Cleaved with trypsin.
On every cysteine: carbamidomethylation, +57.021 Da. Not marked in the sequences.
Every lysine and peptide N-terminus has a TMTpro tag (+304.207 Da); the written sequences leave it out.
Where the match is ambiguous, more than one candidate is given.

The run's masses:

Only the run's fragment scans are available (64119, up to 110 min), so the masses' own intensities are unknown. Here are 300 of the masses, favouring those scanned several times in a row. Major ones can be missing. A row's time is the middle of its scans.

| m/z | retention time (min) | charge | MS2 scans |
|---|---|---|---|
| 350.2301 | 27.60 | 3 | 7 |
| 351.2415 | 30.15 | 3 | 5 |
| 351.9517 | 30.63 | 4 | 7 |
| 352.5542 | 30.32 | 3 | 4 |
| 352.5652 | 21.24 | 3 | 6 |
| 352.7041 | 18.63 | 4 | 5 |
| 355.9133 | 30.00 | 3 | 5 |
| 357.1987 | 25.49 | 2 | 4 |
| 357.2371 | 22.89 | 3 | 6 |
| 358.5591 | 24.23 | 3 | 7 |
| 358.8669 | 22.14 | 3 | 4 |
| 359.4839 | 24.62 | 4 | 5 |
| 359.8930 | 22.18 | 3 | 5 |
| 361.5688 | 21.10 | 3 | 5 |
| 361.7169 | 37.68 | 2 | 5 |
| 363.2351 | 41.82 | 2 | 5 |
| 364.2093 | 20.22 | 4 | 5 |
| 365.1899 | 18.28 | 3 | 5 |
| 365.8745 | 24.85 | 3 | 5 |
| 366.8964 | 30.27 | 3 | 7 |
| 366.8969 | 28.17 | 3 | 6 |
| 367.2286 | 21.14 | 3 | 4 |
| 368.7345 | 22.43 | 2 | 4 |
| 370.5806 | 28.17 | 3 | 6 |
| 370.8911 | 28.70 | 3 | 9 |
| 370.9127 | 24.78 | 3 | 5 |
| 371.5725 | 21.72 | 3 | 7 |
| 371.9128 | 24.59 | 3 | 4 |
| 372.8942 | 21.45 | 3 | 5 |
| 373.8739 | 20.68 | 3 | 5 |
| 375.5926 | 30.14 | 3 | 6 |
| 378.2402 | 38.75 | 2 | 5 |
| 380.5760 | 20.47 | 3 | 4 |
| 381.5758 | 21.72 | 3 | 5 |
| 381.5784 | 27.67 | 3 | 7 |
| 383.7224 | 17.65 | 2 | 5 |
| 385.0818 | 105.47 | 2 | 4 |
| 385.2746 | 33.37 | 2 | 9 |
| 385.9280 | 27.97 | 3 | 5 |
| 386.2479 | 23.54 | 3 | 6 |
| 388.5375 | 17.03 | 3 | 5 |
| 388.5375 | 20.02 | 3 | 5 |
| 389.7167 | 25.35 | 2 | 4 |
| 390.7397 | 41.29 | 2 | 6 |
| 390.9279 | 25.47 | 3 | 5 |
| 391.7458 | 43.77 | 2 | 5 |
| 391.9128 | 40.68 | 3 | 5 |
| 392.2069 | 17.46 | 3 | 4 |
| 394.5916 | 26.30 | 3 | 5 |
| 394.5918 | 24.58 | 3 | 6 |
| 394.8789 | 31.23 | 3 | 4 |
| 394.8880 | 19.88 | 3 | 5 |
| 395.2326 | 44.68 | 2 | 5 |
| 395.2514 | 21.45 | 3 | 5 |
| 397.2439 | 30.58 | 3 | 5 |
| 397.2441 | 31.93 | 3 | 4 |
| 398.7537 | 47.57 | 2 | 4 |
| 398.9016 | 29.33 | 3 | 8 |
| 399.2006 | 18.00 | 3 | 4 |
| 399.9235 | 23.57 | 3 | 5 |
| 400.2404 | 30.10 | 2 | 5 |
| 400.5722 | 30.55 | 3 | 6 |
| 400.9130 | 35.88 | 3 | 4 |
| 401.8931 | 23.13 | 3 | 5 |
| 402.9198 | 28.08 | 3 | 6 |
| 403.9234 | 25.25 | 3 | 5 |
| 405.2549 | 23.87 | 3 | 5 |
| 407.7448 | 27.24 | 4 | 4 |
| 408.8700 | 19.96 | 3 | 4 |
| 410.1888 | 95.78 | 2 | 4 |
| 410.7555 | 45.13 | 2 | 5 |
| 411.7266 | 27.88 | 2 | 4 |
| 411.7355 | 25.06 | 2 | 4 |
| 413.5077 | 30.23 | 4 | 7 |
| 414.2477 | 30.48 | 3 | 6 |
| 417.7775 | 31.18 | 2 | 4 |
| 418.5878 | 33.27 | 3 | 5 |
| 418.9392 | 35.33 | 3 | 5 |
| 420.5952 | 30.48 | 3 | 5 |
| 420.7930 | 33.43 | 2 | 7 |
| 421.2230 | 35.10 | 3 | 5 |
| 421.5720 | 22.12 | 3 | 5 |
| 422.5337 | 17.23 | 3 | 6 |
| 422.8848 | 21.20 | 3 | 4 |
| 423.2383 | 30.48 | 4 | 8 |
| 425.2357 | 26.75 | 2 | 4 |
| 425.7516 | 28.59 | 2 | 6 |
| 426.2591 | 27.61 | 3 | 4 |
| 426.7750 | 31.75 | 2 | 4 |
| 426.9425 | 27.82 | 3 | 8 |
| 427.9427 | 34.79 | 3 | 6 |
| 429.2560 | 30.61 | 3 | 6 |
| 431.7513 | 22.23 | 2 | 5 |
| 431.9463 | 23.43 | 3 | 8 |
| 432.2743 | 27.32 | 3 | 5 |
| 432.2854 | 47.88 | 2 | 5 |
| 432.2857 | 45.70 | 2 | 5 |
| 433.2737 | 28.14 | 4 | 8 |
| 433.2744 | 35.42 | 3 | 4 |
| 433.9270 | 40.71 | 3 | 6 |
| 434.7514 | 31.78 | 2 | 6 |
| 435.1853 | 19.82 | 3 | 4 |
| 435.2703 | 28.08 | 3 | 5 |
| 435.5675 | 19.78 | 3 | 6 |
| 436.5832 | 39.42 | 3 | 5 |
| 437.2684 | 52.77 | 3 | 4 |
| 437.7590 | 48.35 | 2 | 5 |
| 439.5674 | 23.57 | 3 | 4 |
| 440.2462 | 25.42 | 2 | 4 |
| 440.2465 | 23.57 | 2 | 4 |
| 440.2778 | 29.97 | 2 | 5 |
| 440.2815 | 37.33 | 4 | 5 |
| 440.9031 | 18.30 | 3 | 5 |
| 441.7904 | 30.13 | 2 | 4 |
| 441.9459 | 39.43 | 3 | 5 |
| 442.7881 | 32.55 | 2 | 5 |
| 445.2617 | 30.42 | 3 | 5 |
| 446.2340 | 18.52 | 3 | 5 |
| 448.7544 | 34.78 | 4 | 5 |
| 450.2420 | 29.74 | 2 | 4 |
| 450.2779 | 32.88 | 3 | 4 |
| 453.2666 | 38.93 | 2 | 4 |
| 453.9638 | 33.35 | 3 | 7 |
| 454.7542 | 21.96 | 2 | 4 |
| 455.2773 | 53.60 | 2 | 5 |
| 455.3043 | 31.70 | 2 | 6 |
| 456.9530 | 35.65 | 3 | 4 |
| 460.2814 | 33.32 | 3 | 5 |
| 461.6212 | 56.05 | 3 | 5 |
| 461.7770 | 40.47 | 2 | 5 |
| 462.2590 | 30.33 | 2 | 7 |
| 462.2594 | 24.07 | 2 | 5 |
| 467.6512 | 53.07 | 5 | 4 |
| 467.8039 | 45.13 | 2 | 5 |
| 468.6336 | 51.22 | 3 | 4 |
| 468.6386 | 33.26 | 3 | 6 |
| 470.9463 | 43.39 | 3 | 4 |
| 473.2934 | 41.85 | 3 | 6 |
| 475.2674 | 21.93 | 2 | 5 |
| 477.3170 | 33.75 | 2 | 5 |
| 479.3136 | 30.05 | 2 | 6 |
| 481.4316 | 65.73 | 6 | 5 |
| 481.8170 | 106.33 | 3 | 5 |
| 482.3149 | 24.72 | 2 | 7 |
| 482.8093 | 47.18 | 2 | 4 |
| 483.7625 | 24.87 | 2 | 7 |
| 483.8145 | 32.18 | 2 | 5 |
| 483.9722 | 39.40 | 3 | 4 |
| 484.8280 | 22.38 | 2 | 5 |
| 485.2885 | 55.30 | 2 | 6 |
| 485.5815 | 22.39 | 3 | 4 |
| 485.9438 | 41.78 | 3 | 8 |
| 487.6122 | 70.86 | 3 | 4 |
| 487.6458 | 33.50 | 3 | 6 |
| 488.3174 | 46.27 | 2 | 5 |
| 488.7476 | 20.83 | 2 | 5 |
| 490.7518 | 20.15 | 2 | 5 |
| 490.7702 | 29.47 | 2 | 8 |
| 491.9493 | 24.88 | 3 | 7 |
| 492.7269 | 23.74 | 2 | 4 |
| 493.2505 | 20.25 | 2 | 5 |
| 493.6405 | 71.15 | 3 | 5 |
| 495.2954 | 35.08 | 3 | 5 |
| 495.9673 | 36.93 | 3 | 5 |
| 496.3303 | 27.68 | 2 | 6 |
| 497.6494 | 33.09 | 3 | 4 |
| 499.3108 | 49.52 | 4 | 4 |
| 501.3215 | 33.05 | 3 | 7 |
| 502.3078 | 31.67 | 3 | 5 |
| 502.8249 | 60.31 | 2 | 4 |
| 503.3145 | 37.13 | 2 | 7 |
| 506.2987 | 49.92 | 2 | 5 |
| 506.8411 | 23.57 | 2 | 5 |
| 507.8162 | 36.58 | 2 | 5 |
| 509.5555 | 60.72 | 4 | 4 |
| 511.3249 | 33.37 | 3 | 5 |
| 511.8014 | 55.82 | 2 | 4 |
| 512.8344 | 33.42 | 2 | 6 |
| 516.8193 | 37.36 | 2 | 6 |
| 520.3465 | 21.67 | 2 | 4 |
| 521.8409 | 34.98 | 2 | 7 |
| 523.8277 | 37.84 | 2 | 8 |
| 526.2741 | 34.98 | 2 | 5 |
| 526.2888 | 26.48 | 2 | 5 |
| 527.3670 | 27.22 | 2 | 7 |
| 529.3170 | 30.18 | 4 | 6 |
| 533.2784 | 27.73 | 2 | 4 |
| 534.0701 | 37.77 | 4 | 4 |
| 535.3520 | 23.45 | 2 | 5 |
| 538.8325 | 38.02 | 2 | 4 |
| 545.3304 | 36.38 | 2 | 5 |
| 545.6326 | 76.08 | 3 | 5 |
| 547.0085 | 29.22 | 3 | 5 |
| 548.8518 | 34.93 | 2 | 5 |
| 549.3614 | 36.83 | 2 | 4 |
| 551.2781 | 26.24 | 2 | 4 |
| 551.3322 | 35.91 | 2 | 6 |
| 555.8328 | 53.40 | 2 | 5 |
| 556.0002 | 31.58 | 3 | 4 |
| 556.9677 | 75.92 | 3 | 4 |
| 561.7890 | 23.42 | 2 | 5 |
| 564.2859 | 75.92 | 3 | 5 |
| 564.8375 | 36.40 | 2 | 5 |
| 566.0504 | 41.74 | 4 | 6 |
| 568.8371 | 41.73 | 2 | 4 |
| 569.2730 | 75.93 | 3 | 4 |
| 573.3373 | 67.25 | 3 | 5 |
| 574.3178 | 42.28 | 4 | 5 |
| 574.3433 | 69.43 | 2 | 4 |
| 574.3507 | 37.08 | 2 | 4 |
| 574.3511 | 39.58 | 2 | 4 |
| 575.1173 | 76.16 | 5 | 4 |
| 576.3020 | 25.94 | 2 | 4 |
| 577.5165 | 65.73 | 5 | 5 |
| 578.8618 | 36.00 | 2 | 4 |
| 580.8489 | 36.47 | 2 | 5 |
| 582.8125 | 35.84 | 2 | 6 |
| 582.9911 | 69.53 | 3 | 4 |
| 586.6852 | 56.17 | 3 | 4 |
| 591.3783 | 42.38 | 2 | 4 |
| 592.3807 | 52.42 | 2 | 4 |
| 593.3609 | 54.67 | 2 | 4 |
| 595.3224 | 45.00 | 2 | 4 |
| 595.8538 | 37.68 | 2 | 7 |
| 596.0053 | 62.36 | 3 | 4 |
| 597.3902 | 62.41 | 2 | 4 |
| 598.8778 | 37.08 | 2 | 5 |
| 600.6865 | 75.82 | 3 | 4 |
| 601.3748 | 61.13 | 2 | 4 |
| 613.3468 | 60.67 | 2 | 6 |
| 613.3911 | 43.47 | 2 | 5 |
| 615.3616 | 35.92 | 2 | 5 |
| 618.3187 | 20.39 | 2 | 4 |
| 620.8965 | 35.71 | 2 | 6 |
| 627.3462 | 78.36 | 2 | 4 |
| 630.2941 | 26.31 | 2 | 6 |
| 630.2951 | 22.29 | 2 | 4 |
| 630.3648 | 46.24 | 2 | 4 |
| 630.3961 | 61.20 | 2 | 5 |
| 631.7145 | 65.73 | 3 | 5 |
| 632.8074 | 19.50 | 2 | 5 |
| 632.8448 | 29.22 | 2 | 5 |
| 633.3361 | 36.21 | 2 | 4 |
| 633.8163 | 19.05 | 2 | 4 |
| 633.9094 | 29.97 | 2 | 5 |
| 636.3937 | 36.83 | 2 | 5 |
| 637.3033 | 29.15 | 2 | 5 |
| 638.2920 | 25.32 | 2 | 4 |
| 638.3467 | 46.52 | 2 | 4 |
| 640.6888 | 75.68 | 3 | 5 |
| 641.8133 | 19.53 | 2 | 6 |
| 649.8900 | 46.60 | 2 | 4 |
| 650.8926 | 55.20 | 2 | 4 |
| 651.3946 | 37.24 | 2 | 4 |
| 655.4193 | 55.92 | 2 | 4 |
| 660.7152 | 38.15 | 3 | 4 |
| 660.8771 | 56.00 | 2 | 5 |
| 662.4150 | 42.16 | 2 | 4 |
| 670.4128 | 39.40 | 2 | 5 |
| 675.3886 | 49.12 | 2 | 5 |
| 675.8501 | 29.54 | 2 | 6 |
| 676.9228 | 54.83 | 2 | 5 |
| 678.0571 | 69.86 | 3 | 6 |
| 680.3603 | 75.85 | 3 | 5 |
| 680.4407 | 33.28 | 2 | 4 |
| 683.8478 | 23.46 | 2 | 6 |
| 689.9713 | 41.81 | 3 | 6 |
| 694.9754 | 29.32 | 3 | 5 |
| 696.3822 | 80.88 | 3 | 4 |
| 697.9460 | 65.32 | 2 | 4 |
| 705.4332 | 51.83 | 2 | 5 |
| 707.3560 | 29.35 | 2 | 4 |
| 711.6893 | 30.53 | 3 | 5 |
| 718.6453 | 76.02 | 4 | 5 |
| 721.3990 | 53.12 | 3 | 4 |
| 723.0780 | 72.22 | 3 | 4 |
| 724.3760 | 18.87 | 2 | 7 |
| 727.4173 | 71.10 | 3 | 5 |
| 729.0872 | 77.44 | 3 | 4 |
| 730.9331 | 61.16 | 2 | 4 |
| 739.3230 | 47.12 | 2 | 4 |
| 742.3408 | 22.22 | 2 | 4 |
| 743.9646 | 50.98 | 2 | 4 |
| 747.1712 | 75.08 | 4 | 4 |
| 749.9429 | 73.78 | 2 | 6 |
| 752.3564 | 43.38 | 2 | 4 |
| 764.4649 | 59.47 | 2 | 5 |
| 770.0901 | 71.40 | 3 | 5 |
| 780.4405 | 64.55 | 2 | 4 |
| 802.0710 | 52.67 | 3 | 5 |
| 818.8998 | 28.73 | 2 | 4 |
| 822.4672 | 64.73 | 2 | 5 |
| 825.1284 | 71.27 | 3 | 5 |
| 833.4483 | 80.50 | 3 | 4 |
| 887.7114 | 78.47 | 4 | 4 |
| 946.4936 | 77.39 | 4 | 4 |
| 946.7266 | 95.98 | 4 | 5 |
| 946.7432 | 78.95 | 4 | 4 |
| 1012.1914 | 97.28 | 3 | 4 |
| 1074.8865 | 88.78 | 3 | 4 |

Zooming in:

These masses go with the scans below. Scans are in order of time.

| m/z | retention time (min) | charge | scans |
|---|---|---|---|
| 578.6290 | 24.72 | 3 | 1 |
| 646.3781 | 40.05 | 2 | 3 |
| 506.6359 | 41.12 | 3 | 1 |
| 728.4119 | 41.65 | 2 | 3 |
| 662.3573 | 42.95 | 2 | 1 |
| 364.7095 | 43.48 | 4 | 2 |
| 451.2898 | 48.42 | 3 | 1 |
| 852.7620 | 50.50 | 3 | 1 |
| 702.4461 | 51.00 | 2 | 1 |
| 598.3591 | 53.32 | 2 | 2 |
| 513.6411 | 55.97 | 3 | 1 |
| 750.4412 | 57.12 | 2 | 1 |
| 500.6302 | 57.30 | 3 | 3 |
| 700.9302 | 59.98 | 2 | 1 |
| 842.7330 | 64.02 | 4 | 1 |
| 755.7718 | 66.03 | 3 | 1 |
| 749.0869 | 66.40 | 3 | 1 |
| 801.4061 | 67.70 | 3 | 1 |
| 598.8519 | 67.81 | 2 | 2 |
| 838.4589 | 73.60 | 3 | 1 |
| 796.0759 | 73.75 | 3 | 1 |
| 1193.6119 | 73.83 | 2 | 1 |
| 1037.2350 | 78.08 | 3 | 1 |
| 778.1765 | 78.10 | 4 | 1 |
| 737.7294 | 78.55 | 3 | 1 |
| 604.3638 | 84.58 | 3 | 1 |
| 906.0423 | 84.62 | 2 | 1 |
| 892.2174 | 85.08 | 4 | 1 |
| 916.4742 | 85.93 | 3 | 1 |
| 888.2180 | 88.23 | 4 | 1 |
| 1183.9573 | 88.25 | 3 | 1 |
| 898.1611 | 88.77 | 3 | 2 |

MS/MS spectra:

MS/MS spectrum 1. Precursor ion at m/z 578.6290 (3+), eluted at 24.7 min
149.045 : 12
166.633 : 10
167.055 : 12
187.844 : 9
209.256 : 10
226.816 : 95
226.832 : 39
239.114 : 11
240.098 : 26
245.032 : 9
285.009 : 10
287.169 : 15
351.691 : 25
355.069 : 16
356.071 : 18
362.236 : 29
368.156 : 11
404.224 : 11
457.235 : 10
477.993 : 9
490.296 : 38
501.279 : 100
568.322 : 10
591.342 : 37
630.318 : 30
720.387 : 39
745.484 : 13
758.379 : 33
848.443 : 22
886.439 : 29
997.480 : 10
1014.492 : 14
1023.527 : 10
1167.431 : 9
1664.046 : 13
First choice: GQTEQQQEPSAAR
Chance of being right: 0.99
Marked peaks: y4 404.224; y5 +P 501.279; y6 +E 630.318; y7 +Q 758.379; y8 +Q 886.439; y9 +Q 1014.492; b1 +G 362.236; b2 +Q 490.296; b3 +T 591.342; b4 +E 720.387; b5 +Q 848.443; y9-NH3 997.480

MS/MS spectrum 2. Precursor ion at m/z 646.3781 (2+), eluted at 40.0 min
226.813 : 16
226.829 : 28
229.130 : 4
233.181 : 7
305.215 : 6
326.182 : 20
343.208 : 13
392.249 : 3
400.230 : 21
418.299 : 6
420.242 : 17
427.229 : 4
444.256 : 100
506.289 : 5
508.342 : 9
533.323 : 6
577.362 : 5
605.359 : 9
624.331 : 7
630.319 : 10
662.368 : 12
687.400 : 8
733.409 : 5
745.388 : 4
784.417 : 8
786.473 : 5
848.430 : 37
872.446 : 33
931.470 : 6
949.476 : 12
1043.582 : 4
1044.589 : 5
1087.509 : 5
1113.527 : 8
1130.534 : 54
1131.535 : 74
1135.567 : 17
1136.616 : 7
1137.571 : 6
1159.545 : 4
First choice: DLAELNRR with an M+1 precursor
Chance of being right: 0.20
Other contenders: SGGATYK (0.05)
Different peptides fit this precursor.
Marked peaks, taking the likeliest candidate: y5 687.400; b1 +D 420.242; b2 +L 533.323; b4 +AE 733.409; a1 392.249; whole tag 305.215
Looks chimeric with: DIEADTPAR/2 at m/z 646.34, with y3 343.208; y4 444.256; y6 630.319; b3 662.368; b5 848.430; y8 872.446; b6 949.476

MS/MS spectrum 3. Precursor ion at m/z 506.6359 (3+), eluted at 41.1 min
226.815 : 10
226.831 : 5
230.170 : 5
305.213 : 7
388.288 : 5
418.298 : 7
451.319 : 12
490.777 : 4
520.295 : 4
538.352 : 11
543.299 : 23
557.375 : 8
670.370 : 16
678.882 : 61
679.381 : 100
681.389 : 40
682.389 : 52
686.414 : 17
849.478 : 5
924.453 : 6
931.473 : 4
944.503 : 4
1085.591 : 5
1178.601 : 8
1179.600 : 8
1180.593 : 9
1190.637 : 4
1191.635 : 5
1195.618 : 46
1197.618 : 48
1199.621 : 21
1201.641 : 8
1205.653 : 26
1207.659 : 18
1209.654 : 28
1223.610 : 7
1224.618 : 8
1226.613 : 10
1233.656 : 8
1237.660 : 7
First choice: LREYNSK
Chance of being right: 0.90
Marked peaks: y1 +K 451.319; y2 +S 538.352; y5 +EYN 944.503; b1 +L 418.298; b5(2+) 490.777; b2-NH3 557.375; b3-NH3 686.414; b4-NH3 849.478; whole tag 305.213

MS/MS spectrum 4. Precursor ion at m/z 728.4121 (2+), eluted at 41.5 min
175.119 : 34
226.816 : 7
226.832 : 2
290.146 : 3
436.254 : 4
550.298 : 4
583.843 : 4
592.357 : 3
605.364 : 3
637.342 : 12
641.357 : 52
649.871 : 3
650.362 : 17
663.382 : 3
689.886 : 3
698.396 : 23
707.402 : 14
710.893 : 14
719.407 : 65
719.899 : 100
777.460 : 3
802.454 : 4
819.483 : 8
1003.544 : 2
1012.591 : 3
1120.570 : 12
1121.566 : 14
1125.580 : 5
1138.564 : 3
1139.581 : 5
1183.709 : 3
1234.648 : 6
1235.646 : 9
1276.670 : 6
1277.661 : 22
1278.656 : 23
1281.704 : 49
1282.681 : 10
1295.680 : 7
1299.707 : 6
First choice: MNIRPLHDR
Chance of being right: 0.99
Marked peaks: y1 +R 175.119; y2 +D 290.146; y5 +PLH 637.342; b1 +M 436.254; b2 +N 550.298; b3 +I 663.382; b4 +R 819.483; b7(2+) +PLH 583.843; b8 +D 1281.704; b8(2+) 641.357; y8-NH3 1003.544; b4-NH3 802.454; b6-NH3 1012.591; prec-H2O(2+) 719.407; prec-NH3(2+) 719.899

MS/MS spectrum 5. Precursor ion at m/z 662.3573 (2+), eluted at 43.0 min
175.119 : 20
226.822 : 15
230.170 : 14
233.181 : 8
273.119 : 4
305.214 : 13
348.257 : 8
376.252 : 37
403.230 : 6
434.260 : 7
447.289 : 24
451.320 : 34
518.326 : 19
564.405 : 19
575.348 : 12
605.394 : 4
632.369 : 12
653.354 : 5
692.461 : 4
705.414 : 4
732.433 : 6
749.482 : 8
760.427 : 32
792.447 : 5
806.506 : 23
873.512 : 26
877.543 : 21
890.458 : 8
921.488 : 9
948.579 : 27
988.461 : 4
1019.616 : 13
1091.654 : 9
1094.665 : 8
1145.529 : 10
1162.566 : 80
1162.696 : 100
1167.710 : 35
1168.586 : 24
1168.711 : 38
First choice: EVTASEIDR
Chance of being right: 0.90
Marked peaks: y1 +R 175.119; y3 +ID 403.230; y8 890.458; b1 +E 434.260; b4 +VTA 705.414; b5 +S 792.447; b6 +E 921.488; y2-NH3 273.119; prec-H2O(2+) 653.354; whole tag 305.214

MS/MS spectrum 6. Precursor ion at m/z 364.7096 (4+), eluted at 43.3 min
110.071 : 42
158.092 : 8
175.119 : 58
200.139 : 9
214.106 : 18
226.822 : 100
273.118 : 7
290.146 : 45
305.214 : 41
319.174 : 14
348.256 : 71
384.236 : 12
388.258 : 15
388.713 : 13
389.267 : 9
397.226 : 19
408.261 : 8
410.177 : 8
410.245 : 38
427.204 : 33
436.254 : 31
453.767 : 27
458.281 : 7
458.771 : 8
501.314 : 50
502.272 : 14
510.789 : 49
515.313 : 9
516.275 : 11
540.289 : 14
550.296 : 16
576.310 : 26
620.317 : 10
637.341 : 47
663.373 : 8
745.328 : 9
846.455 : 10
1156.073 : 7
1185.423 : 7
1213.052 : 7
Same neutral mass as scan 4, at another charge, but 2 min later. Shared peaks include scan 4's b1, b2, y1, y2 and y5.
First choice: MNIRPLHDR
Chance of being right: 0.99
Marked peaks: y1 +R 175.119; y2 +D 290.146; y3 +H 427.204; y3(2+) 214.106; y4 +L 540.289; y5 +P 637.341; y5(2+) 319.174; y6(2+) +R 397.226; y7(2+) +I 453.767; y8(2+) +N 510.789; b1 +M 436.254; b2 +N 550.296; b4(2+) +IR 410.245; b5(2+) +P 458.771; b6(2+) +L 515.313; y1-NH3 158.092; y2-NH3 273.118; y3-NH3 410.177; y5-NH3 620.317; y6-NH3(2+) 388.713; y8-NH3(2+) 502.272; a1 408.261; internal NIR 384.236; imm(H) 110.071; whole tag 305.214

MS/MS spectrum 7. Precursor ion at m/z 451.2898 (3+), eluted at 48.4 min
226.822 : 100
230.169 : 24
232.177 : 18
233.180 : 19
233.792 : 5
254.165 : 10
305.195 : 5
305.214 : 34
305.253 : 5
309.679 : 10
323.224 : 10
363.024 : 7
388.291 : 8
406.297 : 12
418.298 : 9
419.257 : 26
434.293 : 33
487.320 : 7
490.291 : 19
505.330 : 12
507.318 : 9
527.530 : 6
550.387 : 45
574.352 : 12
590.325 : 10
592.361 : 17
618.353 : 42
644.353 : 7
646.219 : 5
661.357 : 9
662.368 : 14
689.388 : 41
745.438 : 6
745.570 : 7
First choice: NAQAIVK
Chance of being right: 0.95
Marked peaks: y2 +VK 550.387; b1 +N 419.257; b2 +A 490.291; b3 +Q 618.353; b4 +A 689.388; y1-NH3 434.293; whole tag 305.214

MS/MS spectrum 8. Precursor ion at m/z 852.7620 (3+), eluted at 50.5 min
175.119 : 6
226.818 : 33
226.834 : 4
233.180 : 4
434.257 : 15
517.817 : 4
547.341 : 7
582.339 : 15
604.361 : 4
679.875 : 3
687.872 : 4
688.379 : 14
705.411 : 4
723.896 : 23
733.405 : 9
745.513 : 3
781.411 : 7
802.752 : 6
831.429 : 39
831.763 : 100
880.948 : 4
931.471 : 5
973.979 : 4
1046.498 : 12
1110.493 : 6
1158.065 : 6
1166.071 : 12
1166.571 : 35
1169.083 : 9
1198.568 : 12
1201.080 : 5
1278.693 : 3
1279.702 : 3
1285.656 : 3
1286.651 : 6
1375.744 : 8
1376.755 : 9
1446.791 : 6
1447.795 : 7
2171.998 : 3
First choice: ELGEM[Oxidation]DDAPDENEALKR
Chance of being right: 0.99
Marked peaks: y1 +R 175.119; y6(2+) 517.817; y7(2+) +E 582.339; y8 +D 1278.693; y9 +P 1375.744; y9(2+) 688.379; y10 +A 1446.791; y10(2+) 723.896; y11(2+) +D 781.411; b1 +E 434.257; b2 +L 547.341; b3 +G 604.361; b4 +E 733.405; b7 +M[Oxidation]DD 1110.493; b6-CH4SO 931.471; b7-CH4SO 1046.498; a4 705.411; prec-CH4SO(3+) 831.429; prec-CH4SO(3+)+i 831.763; y8+i 1279.702; y9+i 1376.755; y10+i 1447.795

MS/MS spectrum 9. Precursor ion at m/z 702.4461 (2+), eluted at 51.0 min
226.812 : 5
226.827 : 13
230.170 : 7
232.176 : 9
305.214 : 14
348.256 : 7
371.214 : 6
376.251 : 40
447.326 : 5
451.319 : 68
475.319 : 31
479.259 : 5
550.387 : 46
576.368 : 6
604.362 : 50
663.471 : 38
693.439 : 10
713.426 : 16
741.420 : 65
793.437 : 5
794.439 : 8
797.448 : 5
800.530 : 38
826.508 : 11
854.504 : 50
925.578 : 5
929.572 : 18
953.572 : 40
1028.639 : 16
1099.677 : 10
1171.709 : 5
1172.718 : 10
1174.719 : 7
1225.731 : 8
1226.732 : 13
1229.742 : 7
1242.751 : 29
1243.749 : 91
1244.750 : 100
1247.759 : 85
First choice: AVEHLVK
Chance of being right: 0.99
Marked peaks: y1 +K 451.319; y2 +V 550.387; y3 +L 663.471; y4 +H 800.530; y5 +E 929.572; y6 +V 1028.639; b1 +A 376.251; b2 +V 475.319; b3 +E 604.362; b4 +H 741.420; b4(2+) 371.214; b5 +L 854.504; b6 +V 953.572; a1 348.256; a2 447.326; a3 576.368; a4 713.426; a5 826.508; a6 925.578; prec-H2O(2+) 693.439; internal VEHL 479.259; whole tag 305.214

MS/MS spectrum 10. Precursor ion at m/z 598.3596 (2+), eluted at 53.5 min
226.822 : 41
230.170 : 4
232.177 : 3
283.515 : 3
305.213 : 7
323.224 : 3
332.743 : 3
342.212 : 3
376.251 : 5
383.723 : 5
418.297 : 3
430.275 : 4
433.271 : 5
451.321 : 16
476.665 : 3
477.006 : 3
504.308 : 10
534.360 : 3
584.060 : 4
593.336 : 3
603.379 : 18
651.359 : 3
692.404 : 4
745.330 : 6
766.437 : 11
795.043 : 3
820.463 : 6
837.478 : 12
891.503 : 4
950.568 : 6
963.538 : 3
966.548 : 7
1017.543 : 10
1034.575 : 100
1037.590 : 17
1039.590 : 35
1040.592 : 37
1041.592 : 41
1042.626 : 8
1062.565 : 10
First choice: AQVYALAR
Chance of being right: 0.99
Marked peaks: y4 430.275; y5 +Y 593.336; y6 +V 692.404; y7 +Q 820.463; b1 +A 376.251; b2 +Q 504.308; b3 +V 603.379; b4 +Y 766.437; b5 +A 837.478; b6 +L 950.568; y3-NH3 342.212; whole tag 305.213

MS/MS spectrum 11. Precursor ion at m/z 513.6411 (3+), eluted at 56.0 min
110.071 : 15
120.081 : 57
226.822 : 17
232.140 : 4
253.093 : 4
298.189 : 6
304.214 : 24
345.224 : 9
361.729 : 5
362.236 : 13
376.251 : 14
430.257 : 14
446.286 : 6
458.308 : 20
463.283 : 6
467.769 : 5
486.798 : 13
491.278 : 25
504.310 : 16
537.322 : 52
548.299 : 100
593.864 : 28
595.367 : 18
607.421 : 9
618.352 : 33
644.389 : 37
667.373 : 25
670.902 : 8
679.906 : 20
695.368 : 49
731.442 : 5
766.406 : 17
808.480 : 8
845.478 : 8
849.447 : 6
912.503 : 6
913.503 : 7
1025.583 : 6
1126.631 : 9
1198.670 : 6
First choice: AQNLNVHLIGR
Chance of being right: 0.99
Marked peaks: y2 +GR 232.140; y3 +I 345.224; y4 +L 458.308; y5 +H 595.367; y5(2+) 298.189; y7 +NV 808.480; b1 +A 376.251; b2 +Q 504.310; b3 +N 618.352; b4 +L 731.442; b5 +N 845.478; imm(H) 110.071

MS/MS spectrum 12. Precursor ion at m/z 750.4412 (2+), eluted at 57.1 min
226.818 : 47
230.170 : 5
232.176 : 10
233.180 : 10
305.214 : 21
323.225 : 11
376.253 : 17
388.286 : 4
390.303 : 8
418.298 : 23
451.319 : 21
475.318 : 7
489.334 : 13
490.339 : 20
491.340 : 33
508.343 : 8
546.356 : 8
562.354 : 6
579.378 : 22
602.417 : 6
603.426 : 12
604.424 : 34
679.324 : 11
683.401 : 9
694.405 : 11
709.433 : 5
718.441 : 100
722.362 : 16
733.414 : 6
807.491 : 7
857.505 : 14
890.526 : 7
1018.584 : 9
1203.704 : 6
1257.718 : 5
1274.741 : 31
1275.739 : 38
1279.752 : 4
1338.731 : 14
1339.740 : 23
First choice: LGAM[Oxidation]LDQK
Chance of being right: 0.99
Marked peaks: y1 +K 451.319; y2 +Q 579.378; y3 +D 694.405; y4 +L 807.491; b1 +L 418.298; b2 +G 475.318; b3 +A 546.356; y2-NH3 562.354; y5-CH4SO 890.526; y7-CH4SO 1018.584; b6-CH4SO 857.505; a1 390.303; prec-CH4SO(2+) 718.441; whole tag 305.214

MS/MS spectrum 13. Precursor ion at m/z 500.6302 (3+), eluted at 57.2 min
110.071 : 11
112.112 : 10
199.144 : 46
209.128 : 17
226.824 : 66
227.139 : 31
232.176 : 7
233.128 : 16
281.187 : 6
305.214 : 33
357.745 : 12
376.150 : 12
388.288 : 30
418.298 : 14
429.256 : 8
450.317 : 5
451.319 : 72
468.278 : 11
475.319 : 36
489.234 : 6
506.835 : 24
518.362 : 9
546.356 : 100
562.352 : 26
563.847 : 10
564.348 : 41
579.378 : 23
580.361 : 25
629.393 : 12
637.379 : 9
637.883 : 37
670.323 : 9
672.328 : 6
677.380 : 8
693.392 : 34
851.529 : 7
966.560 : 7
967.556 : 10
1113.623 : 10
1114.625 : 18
The same neutral mass as scan 12, in a different charge state and at about the same time. The peaks in common include that scan's b1, b2, b3, y1 and y2.
First choice: LGAM[Oxidation]LDQK
Chance of being right: 0.99
Marked peaks: y1 +K 451.319; y2 +Q 579.378; b1 +L 418.298; b2 +G 475.319; b3 +A 546.356; b4 +M[Oxidation] 693.392; y2-NH3 562.352; y3-NH3 677.380; b4-CH4SO 629.393; a3 518.362; internal M[Oxidation]LD 376.150; whole tag 305.214

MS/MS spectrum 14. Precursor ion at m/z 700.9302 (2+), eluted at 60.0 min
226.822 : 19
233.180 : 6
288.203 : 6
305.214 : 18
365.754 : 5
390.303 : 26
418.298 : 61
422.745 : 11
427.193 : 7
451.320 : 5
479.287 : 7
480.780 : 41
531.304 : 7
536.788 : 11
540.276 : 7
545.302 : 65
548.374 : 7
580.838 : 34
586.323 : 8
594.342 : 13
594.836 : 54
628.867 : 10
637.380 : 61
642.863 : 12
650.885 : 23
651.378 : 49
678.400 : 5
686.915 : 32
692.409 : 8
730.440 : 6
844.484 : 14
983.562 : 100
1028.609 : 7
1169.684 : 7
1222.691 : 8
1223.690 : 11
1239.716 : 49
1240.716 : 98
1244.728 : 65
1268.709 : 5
First choice: LPSQNIAVVR
Chance of being right: 0.90
Marked peaks: y9 983.562; b1 +L 418.298; b4 +PSQ 730.440; b5 +N 844.484; b7 +IA 1028.609; a1 390.303; internal PSQN 427.193; internal PSQNI 540.276; whole tag 305.214

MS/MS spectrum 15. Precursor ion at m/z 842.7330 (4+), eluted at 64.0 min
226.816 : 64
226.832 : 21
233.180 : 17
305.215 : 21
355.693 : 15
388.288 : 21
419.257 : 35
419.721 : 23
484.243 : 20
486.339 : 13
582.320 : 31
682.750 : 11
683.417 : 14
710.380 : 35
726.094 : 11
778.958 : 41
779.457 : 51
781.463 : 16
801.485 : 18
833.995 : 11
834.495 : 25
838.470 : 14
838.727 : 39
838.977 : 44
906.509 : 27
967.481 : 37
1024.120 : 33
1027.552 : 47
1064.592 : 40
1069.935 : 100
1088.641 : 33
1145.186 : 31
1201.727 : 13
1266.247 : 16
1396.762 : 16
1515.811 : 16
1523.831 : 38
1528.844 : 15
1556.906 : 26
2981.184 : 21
First choice: NYQQELLEGKPKPNNSELVVR
Chance of being right: 0.90
Marked peaks: y4 486.339; y9 1027.552; y11 +PK 1556.906; y11(2+) 778.958; y13(3+) +GK 682.750; b1 +N 419.257; b2 +Y 582.320; b3 +Q 710.380; b5 +QE 967.481; b10(2+) 906.509; prec-NH3(4+) 838.470; whole tag 305.215; y11(2+)+i 779.457; prec-NH3(4+)+i 838.727; prec-NH3(4+)+2i 838.977

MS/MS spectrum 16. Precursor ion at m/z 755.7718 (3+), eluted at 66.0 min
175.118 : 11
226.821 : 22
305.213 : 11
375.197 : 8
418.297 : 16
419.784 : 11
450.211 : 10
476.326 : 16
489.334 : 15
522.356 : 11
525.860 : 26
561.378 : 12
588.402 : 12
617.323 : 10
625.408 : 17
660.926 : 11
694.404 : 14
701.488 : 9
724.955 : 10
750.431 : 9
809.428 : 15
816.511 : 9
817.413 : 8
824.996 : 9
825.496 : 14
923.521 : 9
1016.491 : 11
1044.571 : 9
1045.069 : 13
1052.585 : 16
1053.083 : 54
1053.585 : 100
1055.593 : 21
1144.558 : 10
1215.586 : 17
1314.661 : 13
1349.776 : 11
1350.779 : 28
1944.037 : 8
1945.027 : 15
First choice: TKIVAQAQAEIEAER
Chance of being right: 0.99
Marked peaks: y1 +R 175.118; y3 +AE 375.197; y5 +IE 617.323; y9 1016.491; y10 +Q 1144.558; y11 +A 1215.586; y12 +V 1314.661; b2(2+) +TK 419.784; b3(2+) +I 476.326; b4(2+) +V 525.860; b5(2+) +A 561.378; b6(2+) +Q 625.408; b7(2+) +A 660.926; b8(2+) +Q 724.955; b10(2+) +AE 824.996; whole tag 305.213; b10(2+)+i 825.496

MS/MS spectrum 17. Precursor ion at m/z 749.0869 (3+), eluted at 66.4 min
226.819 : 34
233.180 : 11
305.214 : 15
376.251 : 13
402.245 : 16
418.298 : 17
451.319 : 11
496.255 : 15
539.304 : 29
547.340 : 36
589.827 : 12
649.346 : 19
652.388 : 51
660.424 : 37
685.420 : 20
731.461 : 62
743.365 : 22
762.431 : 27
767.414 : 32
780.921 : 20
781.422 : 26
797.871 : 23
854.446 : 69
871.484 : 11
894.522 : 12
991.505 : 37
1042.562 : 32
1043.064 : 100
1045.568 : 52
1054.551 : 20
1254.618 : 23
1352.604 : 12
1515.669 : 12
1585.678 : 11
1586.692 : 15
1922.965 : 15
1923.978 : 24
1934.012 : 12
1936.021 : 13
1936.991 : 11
First choice: AESGIPYRPIGDFSK
Chance of being right: 0.99
Marked peaks: y1 +K 451.319; y3 +FS 685.420; b1 +A 376.251; b4 +ESG 649.346; b5 +I 762.431; b8(2+) +PYR 589.827; b12(2+) 780.921; b13(2+) +F 854.446; whole tag 305.214; b12(2+)+i 781.422

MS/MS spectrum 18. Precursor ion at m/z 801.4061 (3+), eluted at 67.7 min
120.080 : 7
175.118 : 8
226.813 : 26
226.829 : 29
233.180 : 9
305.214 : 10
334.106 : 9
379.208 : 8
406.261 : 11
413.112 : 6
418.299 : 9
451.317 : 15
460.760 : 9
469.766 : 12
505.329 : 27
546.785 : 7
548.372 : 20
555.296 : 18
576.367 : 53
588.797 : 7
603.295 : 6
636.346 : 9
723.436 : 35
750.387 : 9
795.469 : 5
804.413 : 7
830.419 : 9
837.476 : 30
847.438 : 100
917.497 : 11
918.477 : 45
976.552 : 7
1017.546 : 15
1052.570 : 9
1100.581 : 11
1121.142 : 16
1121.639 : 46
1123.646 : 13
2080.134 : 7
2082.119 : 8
First choice: TVAFNTNGEM[Oxidation]VAPNGSIGFR
Chance of being right: 0.99
Marked peaks: y1 +R 175.118; y3 +GF 379.208; y6 +GSI 636.346; y7 +N 750.387; y8 +P 847.438; y9 +A 918.477; y10 +V 1017.546; b1 +T 406.261; b2 +V 505.329; b3 +A 576.367; b4 +F 723.436; b5 +N 837.476; b7 +TN 1052.570; y8-NH3 830.419; y11-CH4SO 1100.581; a3 548.372; internal GEM[Oxidation] 334.106; imm(F) 120.080; whole tag 305.214

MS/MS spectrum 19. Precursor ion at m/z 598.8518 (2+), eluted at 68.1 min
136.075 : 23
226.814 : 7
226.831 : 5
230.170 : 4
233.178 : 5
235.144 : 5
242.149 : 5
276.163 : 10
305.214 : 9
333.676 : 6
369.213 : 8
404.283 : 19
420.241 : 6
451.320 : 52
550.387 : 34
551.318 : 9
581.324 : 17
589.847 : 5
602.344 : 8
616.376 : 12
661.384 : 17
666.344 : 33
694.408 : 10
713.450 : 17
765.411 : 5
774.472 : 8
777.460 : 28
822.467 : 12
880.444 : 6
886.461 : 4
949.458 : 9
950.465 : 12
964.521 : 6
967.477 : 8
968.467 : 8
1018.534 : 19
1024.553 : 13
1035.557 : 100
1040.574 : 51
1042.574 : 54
First choice: DLQIFTR
Chance of being right: 0.70
Marked peaks: y2 +TR 276.163; y6 777.460; b1 +D 420.241; b3 +LQ 661.384; b4 +I 774.472; prec-H2O(2+) 589.847; whole tag 305.214

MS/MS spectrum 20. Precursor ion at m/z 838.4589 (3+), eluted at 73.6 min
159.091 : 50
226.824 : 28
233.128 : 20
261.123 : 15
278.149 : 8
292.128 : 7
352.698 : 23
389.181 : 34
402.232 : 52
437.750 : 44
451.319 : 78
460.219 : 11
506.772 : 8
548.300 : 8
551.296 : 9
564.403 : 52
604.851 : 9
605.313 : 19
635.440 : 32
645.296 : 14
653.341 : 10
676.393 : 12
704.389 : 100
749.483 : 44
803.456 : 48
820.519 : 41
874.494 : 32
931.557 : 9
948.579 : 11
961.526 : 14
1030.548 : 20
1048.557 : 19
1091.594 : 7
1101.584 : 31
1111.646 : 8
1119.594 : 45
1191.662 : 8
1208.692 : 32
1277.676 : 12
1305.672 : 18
First choice: NEGVVASSAWPYQANALK
Chance of being right: 0.99
Marked peaks: y1 +K 451.319; y2 +L 564.403; y3 +A 635.440; y4 +N 749.483; y5 +A 820.519; y6 +Q 948.579; y7 +Y 1111.646; y8 +P 1208.692; y8(2+) 604.851; b2 +NE 548.300; b4 +GV 704.389; b5 +V 803.456; b6 +A 874.494; b7 +S 961.526; b8 +S 1048.557; b9 +A 1119.594; b10 +W 1305.672; y6-NH3 931.557; y8-NH3 1191.662; b8-H2O 1030.548; b9-H2O 1101.584; a4 676.393; a9 1091.594; a10 1277.676; internal PY-CO 233.128; internal PY 261.123; internal YQ 292.128; internal PYQ 389.181; internal PYQA 460.219; internal PYQANA 645.296; imm(W) 159.091

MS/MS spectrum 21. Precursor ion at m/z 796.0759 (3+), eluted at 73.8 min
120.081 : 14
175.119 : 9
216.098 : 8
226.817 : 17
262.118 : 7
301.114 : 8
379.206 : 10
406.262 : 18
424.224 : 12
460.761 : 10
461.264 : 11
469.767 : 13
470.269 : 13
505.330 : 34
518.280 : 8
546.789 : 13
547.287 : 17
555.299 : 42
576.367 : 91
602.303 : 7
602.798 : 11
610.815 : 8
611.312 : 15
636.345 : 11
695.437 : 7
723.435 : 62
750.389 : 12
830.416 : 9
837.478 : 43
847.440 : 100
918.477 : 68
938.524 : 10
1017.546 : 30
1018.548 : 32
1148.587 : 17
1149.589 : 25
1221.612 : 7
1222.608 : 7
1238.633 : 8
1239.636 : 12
Relative to scan 18, the neutral mass is about 15.99 Da lighter. Shared peaks include that scan's b5, y1, y3, y6, y7, y8, y9 and y10.
First choice: TVAFNTNGEMVAPNGSIGFR
Chance of being right: 0.99
Marked peaks: y1 +R 175.119; y3 +GF 379.206; y6 +GSI 636.345; y7 +N 750.389; y8 +P 847.440; y8(2+) 424.224; y9 +A 918.477; y10 +V 1017.546; y11 +M 1148.587; b1 +T 406.262; b2 +V 505.330; b3 +A 576.367; b4 +F 723.435; b5 +N 837.478; b6 +T 938.524; b9 +NGE 1238.633; y8-NH3 830.416; b9-NH3 1221.612; a4 695.437; internal NT 216.098; internal FN 262.118; internal NGE 301.114; imm(F) 120.081; y10+i 1018.548; b9-NH3+i 1222.608; b9+i 1239.636

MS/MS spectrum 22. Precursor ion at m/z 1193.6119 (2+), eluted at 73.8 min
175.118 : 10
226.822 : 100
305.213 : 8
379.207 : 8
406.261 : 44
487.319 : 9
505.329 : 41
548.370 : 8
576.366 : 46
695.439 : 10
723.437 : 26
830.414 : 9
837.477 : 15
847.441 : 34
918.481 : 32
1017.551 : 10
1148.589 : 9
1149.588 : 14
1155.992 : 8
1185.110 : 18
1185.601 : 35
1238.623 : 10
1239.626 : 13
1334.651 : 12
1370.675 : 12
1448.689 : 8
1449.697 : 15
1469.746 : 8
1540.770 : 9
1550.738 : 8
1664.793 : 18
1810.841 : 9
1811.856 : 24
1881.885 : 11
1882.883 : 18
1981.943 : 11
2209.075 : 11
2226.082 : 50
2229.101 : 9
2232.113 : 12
Same neutral mass as scan 21, in a different charge state and at about the same time. Shared peaks include that scan's b5, b9, y1, y3, y8, y9, y10 and y11.
First choice: TVAFNTNGEMVAPNGSIGFR
Chance of being right: 0.99
Marked peaks: y1 +R 175.118; y3 +GF 379.207; y8 847.441; y9 +A 918.481; y10 +V 1017.551; y11 +M 1148.589; y13 +GE 1334.651; y14 +N 1448.689; y17 +FNT 1810.841; y18 +A 1881.885; b1 +T 406.261; b2 +V 505.329; b3 +A 576.366; b4 +F 723.437; b5 +N 837.477; b9 1238.623; y8-NH3 830.414; b2-H2O 487.319; a3 548.370; a4 695.439; whole tag 305.213; b9+i 1239.626; y18+i 1882.883

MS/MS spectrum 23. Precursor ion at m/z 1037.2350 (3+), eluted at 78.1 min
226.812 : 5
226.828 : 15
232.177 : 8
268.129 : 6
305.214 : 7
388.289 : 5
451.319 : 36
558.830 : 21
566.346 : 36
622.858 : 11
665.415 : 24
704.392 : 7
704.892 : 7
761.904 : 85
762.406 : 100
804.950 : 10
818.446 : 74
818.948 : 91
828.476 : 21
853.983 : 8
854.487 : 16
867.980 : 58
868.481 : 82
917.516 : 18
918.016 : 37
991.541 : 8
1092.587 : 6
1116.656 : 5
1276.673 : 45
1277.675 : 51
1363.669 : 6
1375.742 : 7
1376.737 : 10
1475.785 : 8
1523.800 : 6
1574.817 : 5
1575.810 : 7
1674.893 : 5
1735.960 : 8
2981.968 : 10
First choice: TYKDGAYDLVVPSTYYVDK
Chance of being right: 0.99
Marked peaks: y1 +K 451.319; y2 +D 566.346; y3 +V 665.415; y4 +Y 828.476; y5 +Y 991.541; y6 +T 1092.587; y8 +PS 1276.673; y9 +V 1375.742; b4 1116.656; b4(2+) 558.830; b6(2+) +GA 622.858; b7(2+) +Y 704.392; b8(2+) +D 761.904; b9(2+) +L 818.446; b10(2+) +V 867.980; b11(2+) +V 917.516; whole tag 305.214; b7(2+)+i 704.892; b8(2+)+i 762.406; b9(2+)+i 818.948; b10(2+)+i 868.481; b11(2+)+i 918.016; y8+i 1277.675; y9+i 1376.737

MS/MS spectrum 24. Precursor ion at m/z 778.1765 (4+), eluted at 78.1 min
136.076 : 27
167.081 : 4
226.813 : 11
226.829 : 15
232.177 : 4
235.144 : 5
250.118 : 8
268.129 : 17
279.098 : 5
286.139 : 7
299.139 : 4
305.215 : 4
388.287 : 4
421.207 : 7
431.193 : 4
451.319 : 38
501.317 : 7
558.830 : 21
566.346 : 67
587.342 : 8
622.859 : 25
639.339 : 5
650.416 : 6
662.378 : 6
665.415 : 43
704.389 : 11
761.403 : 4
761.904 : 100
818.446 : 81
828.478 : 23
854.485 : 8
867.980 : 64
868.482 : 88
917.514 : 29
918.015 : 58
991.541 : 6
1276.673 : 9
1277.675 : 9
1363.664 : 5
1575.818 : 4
The same neutral mass as scan 23, in a different charge state and at about the same time. Shared peaks include scan 23's b10(2+), b11(2+), y1, y2, y3, y4, y5 and y8.
First choice: TYKDGAYDLVVPSTYYVDK
Chance of being right: 0.99
Marked peaks: y1 +K 451.319; y2 +D 566.346; y3 +V 665.415; y4 +Y 828.478; y5 +Y 991.541; y8 +PST 1276.673; b3(2+) +TYK 501.317; b4(2+) +D 558.830; b5(2+) +G 587.342; b6(2+) +A 622.859; b7(2+) +Y 704.389; b8(2+) +D 761.904; b9(2+) +L 818.446; b10(2+) +V 867.980; b11(2+) +V 917.514; internal PST-H2O 268.129; internal YD 279.098; internal PST 286.139; imm(Y) 136.076; whole tag 305.215; b10(2+)+i 868.482; b11(2+)+i 918.015; y8+i 1277.675

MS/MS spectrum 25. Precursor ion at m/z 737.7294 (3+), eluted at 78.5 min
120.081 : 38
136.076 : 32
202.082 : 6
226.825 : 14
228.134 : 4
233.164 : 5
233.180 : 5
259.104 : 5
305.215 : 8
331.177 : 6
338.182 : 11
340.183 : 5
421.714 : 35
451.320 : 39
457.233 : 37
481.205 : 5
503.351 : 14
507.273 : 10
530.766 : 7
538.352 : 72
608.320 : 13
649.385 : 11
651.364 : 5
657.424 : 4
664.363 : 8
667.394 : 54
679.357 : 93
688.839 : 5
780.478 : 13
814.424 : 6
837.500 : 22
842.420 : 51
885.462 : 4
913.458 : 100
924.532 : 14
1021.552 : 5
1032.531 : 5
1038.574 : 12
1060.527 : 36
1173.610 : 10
First choice: SDTAYAFLNSGLESK
Chance of being right: 0.99
Marked peaks: y1 +K 451.320; y2 +S 538.352; y3 +E 667.394; y4 +L 780.478; y5 +G 837.500; y6 +S 924.532; y7 +N 1038.574; b2 +SD 507.273; b3 +T 608.320; b4 +A 679.357; b5 +Y 842.420; b6 +A 913.458; b7 +F 1060.527; b8 +L 1173.610; y3-H2O 649.385; y7-NH3 1021.552; a4 651.364; a5 814.424; a6 885.462; a7 1032.531; internal NS 202.082; internal LN 228.134; internal NSG 259.104; imm(F) 120.081; imm(Y) 136.076; whole tag 305.215

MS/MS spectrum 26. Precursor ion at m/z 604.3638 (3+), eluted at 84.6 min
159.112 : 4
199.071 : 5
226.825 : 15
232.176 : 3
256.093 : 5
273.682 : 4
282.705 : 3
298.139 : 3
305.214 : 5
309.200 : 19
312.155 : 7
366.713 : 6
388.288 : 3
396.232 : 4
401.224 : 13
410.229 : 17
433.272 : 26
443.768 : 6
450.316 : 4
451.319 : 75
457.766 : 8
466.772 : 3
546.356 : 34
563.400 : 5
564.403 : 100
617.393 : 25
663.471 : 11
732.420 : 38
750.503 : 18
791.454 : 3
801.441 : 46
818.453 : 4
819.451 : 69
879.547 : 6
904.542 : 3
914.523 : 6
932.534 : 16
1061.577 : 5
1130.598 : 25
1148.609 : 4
First choice: QLADSLESVLK
Chance of being right: 0.99
Marked peaks: y1 +K 451.319; y2 +L 564.403; y2(2+) 282.705; y3 +V 663.471; y4 +S 750.503; y5 +E 879.547; b1 +Q 433.272; b2 +L 546.356; b3 +A 617.393; b4 +D 732.420; b5 +S 819.451; b6 +L 932.534; b7 +E 1061.577; b8 +S 1148.609; b5-H2O 801.441; b6-H2O 914.523; b8-H2O 1130.598; a5 791.454; a6 904.542; whole tag 305.214

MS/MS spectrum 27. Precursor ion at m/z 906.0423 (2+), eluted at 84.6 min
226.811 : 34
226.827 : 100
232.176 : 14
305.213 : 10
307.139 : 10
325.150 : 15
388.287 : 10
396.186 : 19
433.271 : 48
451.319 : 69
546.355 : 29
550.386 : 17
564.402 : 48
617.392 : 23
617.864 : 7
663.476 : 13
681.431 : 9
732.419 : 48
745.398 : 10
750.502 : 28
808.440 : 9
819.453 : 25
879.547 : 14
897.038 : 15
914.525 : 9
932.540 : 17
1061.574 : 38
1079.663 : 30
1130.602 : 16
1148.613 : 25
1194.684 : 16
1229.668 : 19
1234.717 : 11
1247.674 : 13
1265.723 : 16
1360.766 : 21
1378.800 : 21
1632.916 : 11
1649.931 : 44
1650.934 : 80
The same neutral mass as scan 26, at another charge and at about the same time. Recurring here: that scan's b6, b7, b8, y1, y2, y3, y4 and y5.
First choice: QLADSLESVLK
Chance of being right: 0.99
Marked peaks: y1 +K 451.319; y2 +L 564.402; y3 +V 663.476; y4 +S 750.502; y5 +E 879.547; y7 +SL 1079.663; y8 +D 1194.684; y9 +A 1265.723; y10 +L 1378.800; b1 +Q 433.271; b2 +L 546.355; b3 +A 617.392; b4 +D 732.419; b5 +S 819.453; b6 +L 932.540; b7 +E 1061.574; b8 +S 1148.613; b9 +V 1247.674; b10 +L 1360.766; b6-H2O 914.525; b8-H2O 1130.602; b9-H2O 1229.668; prec-H2O(2+) 897.038; whole tag 305.213

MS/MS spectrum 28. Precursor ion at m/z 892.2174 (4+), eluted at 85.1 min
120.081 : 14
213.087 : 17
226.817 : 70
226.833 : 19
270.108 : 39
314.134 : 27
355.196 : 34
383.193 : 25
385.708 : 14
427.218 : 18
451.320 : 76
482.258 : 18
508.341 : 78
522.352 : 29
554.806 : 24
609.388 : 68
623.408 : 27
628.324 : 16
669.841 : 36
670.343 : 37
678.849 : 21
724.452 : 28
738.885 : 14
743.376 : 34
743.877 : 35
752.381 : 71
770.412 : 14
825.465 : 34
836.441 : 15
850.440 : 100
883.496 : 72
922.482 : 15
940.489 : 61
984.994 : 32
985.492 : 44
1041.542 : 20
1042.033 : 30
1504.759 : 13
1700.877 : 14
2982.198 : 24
First choice: AAHEGLPQM[Oxidation]TFPVPDGIVFANIDSETGK
Chance of being right: 0.99
Marked peaks: y1 +K 451.320; y2 +G 508.341; y3 +T 609.388; y5 +SE 825.465; y6 +D 940.489; b5 770.412; b5(2+) 385.708; b6 +L 883.496; b8(2+) +PQ 554.806; b9(2+) +M[Oxidation] 628.324; b10(2+) +T 678.849; b11(2+) +F 752.381; b13(2+) +PV 850.440; b16(2+) +PDG 984.994; b17(2+) +I 1041.542; y6-H2O 922.482; b10-H2O(2+) 669.841; b11-H2O(2+) 743.376; b11-NH3(2+) 743.877; internal PD 213.087; internal PDG 270.108; internal PDGI 383.193; internal PDGIV 482.258; imm(F) 120.081; b10-H2O(2+)+i 670.343; b16(2+)+i 985.492

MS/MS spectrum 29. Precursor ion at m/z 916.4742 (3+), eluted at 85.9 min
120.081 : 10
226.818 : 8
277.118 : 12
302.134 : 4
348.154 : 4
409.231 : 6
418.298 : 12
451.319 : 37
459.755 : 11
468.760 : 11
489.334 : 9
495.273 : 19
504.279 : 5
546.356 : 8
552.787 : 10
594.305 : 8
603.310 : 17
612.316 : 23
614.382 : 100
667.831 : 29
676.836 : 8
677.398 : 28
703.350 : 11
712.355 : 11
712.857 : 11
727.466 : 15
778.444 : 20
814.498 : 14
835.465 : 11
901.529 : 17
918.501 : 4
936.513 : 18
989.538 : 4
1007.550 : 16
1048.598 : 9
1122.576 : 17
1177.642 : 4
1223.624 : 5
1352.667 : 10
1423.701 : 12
First choice: LAGMTGTADTEAFEFSSIYK
Chance of being right: 0.99
Marked peaks: y1 +K 451.319; y2 +Y 614.382; y3 +I 727.466; y4 +S 814.498; y5 +S 901.529; y6 +F 1048.598; y7 +E 1177.642; b1 +L 418.298; b2 +A 489.334; b3 +G 546.356; b4 +M 677.398; b5 +T 778.444; b6 +G 835.465; b7 +T 936.513; b8 +A 1007.550; b9 +D 1122.576; b10 +T 1223.624; b11 +E 1352.667; b12 +A 1423.701; b7-H2O 918.501; b8-H2O 989.538; internal FE 277.118; internal TEA 302.134; internal EAF 348.154; imm(F) 120.081

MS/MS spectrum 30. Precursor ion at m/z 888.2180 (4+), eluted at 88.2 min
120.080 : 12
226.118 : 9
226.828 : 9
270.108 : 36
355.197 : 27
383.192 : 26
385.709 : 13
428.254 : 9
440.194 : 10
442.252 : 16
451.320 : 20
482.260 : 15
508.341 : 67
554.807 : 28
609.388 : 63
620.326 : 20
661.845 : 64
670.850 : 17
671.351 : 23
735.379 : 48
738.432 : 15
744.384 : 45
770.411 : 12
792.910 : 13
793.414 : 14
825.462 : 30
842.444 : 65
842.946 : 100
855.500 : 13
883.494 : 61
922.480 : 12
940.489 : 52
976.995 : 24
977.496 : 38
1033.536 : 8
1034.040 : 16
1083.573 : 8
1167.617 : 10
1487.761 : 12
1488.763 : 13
Compared with scan 28, the neutral mass is about 16.00 Da lighter. Recurring here: that scan's b5(2+), b6, b8(2+), y1, y2, y3, y5 and y6. Moved by the same mass, divided by the ion's charge: that scan's b9(2+) to 620.326, b10(2+) to 670.850, b11(2+) to 744.384, b13(2+) to 842.444, b16(2+) to 976.995.
First choice: AAHEGLPQMTFPVPDGIVFANIDSETGK
Chance of being right: 0.99
Marked peaks: y1 +K 451.320; y2 +G 508.341; y3 +T 609.388; y4 +E 738.432; y5 +S 825.462; y6 +D 940.489; y8 +NI 1167.617; b5 770.411; b5(2+) 385.709; b6 +L 883.494; b6(2+) 442.252; b8(2+) +PQ 554.807; b9(2+) +M 620.326; b10(2+) +T 670.850; b11 +F 1487.761; b11(2+) 744.384; b12(2+) +P 792.910; b13(2+) +V 842.444; b16(2+) +PDG 976.995; b17(2+) +I 1033.536; y6-H2O 922.480; b10-H2O(2+) 661.845; b11-H2O(2+) 735.379; a6 855.500; internal PQ 226.118; internal PDG 270.108; internal PDGI 383.192; internal PDGIV 482.260; imm(F) 120.080; b10(2+)+i 671.351; b12(2+)+i 793.414; b13(2+)+i 842.946; b16(2+)+i 977.496; b17(2+)+i 1034.040; b11+i 1488.763

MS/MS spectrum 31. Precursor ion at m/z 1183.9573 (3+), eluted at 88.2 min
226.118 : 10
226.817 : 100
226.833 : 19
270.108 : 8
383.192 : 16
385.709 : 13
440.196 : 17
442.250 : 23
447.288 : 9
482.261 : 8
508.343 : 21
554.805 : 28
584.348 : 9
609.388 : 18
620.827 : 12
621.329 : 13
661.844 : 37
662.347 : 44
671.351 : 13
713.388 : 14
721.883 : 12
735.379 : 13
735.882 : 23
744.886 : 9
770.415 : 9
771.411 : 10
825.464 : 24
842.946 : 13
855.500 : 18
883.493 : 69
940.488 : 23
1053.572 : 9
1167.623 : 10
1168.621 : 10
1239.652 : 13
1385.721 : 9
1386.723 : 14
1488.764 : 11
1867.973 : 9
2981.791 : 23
Same neutral mass as scan 30, at another charge and at about the same time. Recurring here: scan 30's b6, b6(2+), b8(2+), y2, y3, y5, y6 and y8.
First choice: AAHEGLPQMTFPVPDGIVFANIDSETGK
Chance of being right: 0.98
Marked peaks: y2 +GK 508.343; y3 +T 609.388; y5 +SE 825.464; y6 +D 940.488; y7 +I 1053.572; y8 +N 1167.623; y10 +FA 1385.721; b2 +AA 447.288; b3 +H 584.348; b4 +E 713.388; b5 +G 770.415; b5(2+) 385.709; b6 +L 883.493; b6(2+) 442.250; b8(2+) +PQ 554.805; b9 +M 1239.652; b10-H2O(2+) 661.844; b11-H2O(2+) 735.379; a6 855.500; internal PQ 226.118; internal PDG 270.108; internal PDGI 383.192; internal PDGIV 482.261; b10-H2O(2+)+i 662.347; y8+i 1168.621; y10+i 1386.723

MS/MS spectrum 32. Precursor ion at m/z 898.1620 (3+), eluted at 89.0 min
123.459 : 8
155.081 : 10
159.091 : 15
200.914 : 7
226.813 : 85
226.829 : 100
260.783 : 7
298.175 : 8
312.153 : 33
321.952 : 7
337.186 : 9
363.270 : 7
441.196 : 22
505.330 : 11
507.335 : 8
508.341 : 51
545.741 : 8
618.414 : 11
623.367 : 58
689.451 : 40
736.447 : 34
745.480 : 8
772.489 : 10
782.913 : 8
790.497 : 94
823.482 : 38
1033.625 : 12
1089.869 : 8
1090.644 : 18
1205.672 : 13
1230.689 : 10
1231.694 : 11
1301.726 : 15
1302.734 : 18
First choice: LSLATPVDEAWDGPLSLN[Deamidated]GK
Chance of being right: 0.99
Marked peaks: y2 +GK 508.341; y3 +N[Deamidated] 623.367; y4 +L 736.447; y5 +S 823.482; y7 +PL 1033.625; y8 +G 1090.644; y9 +D 1205.672; b2 +LS 505.330; b3 +L 618.414; b4 +A 689.451; b5 +T 790.497; b9 1230.689; b10 +A 1301.726; b5-H2O 772.489; internal GP 155.081; internal TPV 298.175; internal PVD 312.153; internal PVDE 441.196; imm(W) 159.091; b9+i 1231.694; b10+i 1302.734

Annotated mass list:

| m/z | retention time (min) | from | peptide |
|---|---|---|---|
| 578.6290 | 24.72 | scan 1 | GQTEQQQEPSAAR |
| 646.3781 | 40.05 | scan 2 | DLAELNRR with an M+1 precursor (only a guess) |
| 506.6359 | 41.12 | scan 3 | LREYNSK |
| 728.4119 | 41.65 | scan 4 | MNIRPLHDR |
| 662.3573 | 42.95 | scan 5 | EVTASEIDR |
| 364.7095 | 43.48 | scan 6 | MNIRPLHDR |
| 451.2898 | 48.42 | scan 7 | NAQAIVK |
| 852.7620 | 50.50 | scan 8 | ELGEM[Oxidation]DDAPDENEALKR |
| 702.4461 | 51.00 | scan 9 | AVEHLVK |
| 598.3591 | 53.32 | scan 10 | AQVYALAR |
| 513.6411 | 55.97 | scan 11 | AQNLNVHLIGR |
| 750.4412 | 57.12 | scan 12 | LGAM[Oxidation]LDQK |
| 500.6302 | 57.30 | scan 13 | LGAM[Oxidation]LDQK |
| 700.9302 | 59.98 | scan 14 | LPSQNIAVVR |
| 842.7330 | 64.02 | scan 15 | NYQQELLEGKPKPNNSELVVR |
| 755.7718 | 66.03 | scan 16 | TKIVAQAQAEIEAER |
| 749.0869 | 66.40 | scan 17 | AESGIPYRPIGDFSK |
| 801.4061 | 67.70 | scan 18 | TVAFNTNGEM[Oxidation]VAPNGSIGFR |
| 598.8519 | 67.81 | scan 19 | DLQIFTR (uncertain) |
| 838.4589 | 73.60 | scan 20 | NEGVVASSAWPYQANALK |
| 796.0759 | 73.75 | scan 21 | TVAFNTNGEMVAPNGSIGFR |
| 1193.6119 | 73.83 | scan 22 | TVAFNTNGEMVAPNGSIGFR |
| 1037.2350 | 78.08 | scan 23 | TYKDGAYDLVVPSTYYVDK |
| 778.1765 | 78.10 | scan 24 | TYKDGAYDLVVPSTYYVDK |
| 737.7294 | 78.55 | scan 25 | SDTAYAFLNSGLESK |
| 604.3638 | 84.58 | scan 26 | QLADSLESVLK |
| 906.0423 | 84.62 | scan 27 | QLADSLESVLK |
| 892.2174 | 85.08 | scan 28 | AAHEGLPQM[Oxidation]TFPVPDGIVFANIDSETGK |
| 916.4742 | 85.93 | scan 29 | LAGMTGTADTEAFEFSSIYK |
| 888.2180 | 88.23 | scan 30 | AAHEGLPQMTFPVPDGIVFANIDSETGK |
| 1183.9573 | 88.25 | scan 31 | AAHEGLPQMTFPVPDGIVFANIDSETGK |
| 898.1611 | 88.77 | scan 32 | LSLATPVDEAWDGPLSLN[Deamidated]GK |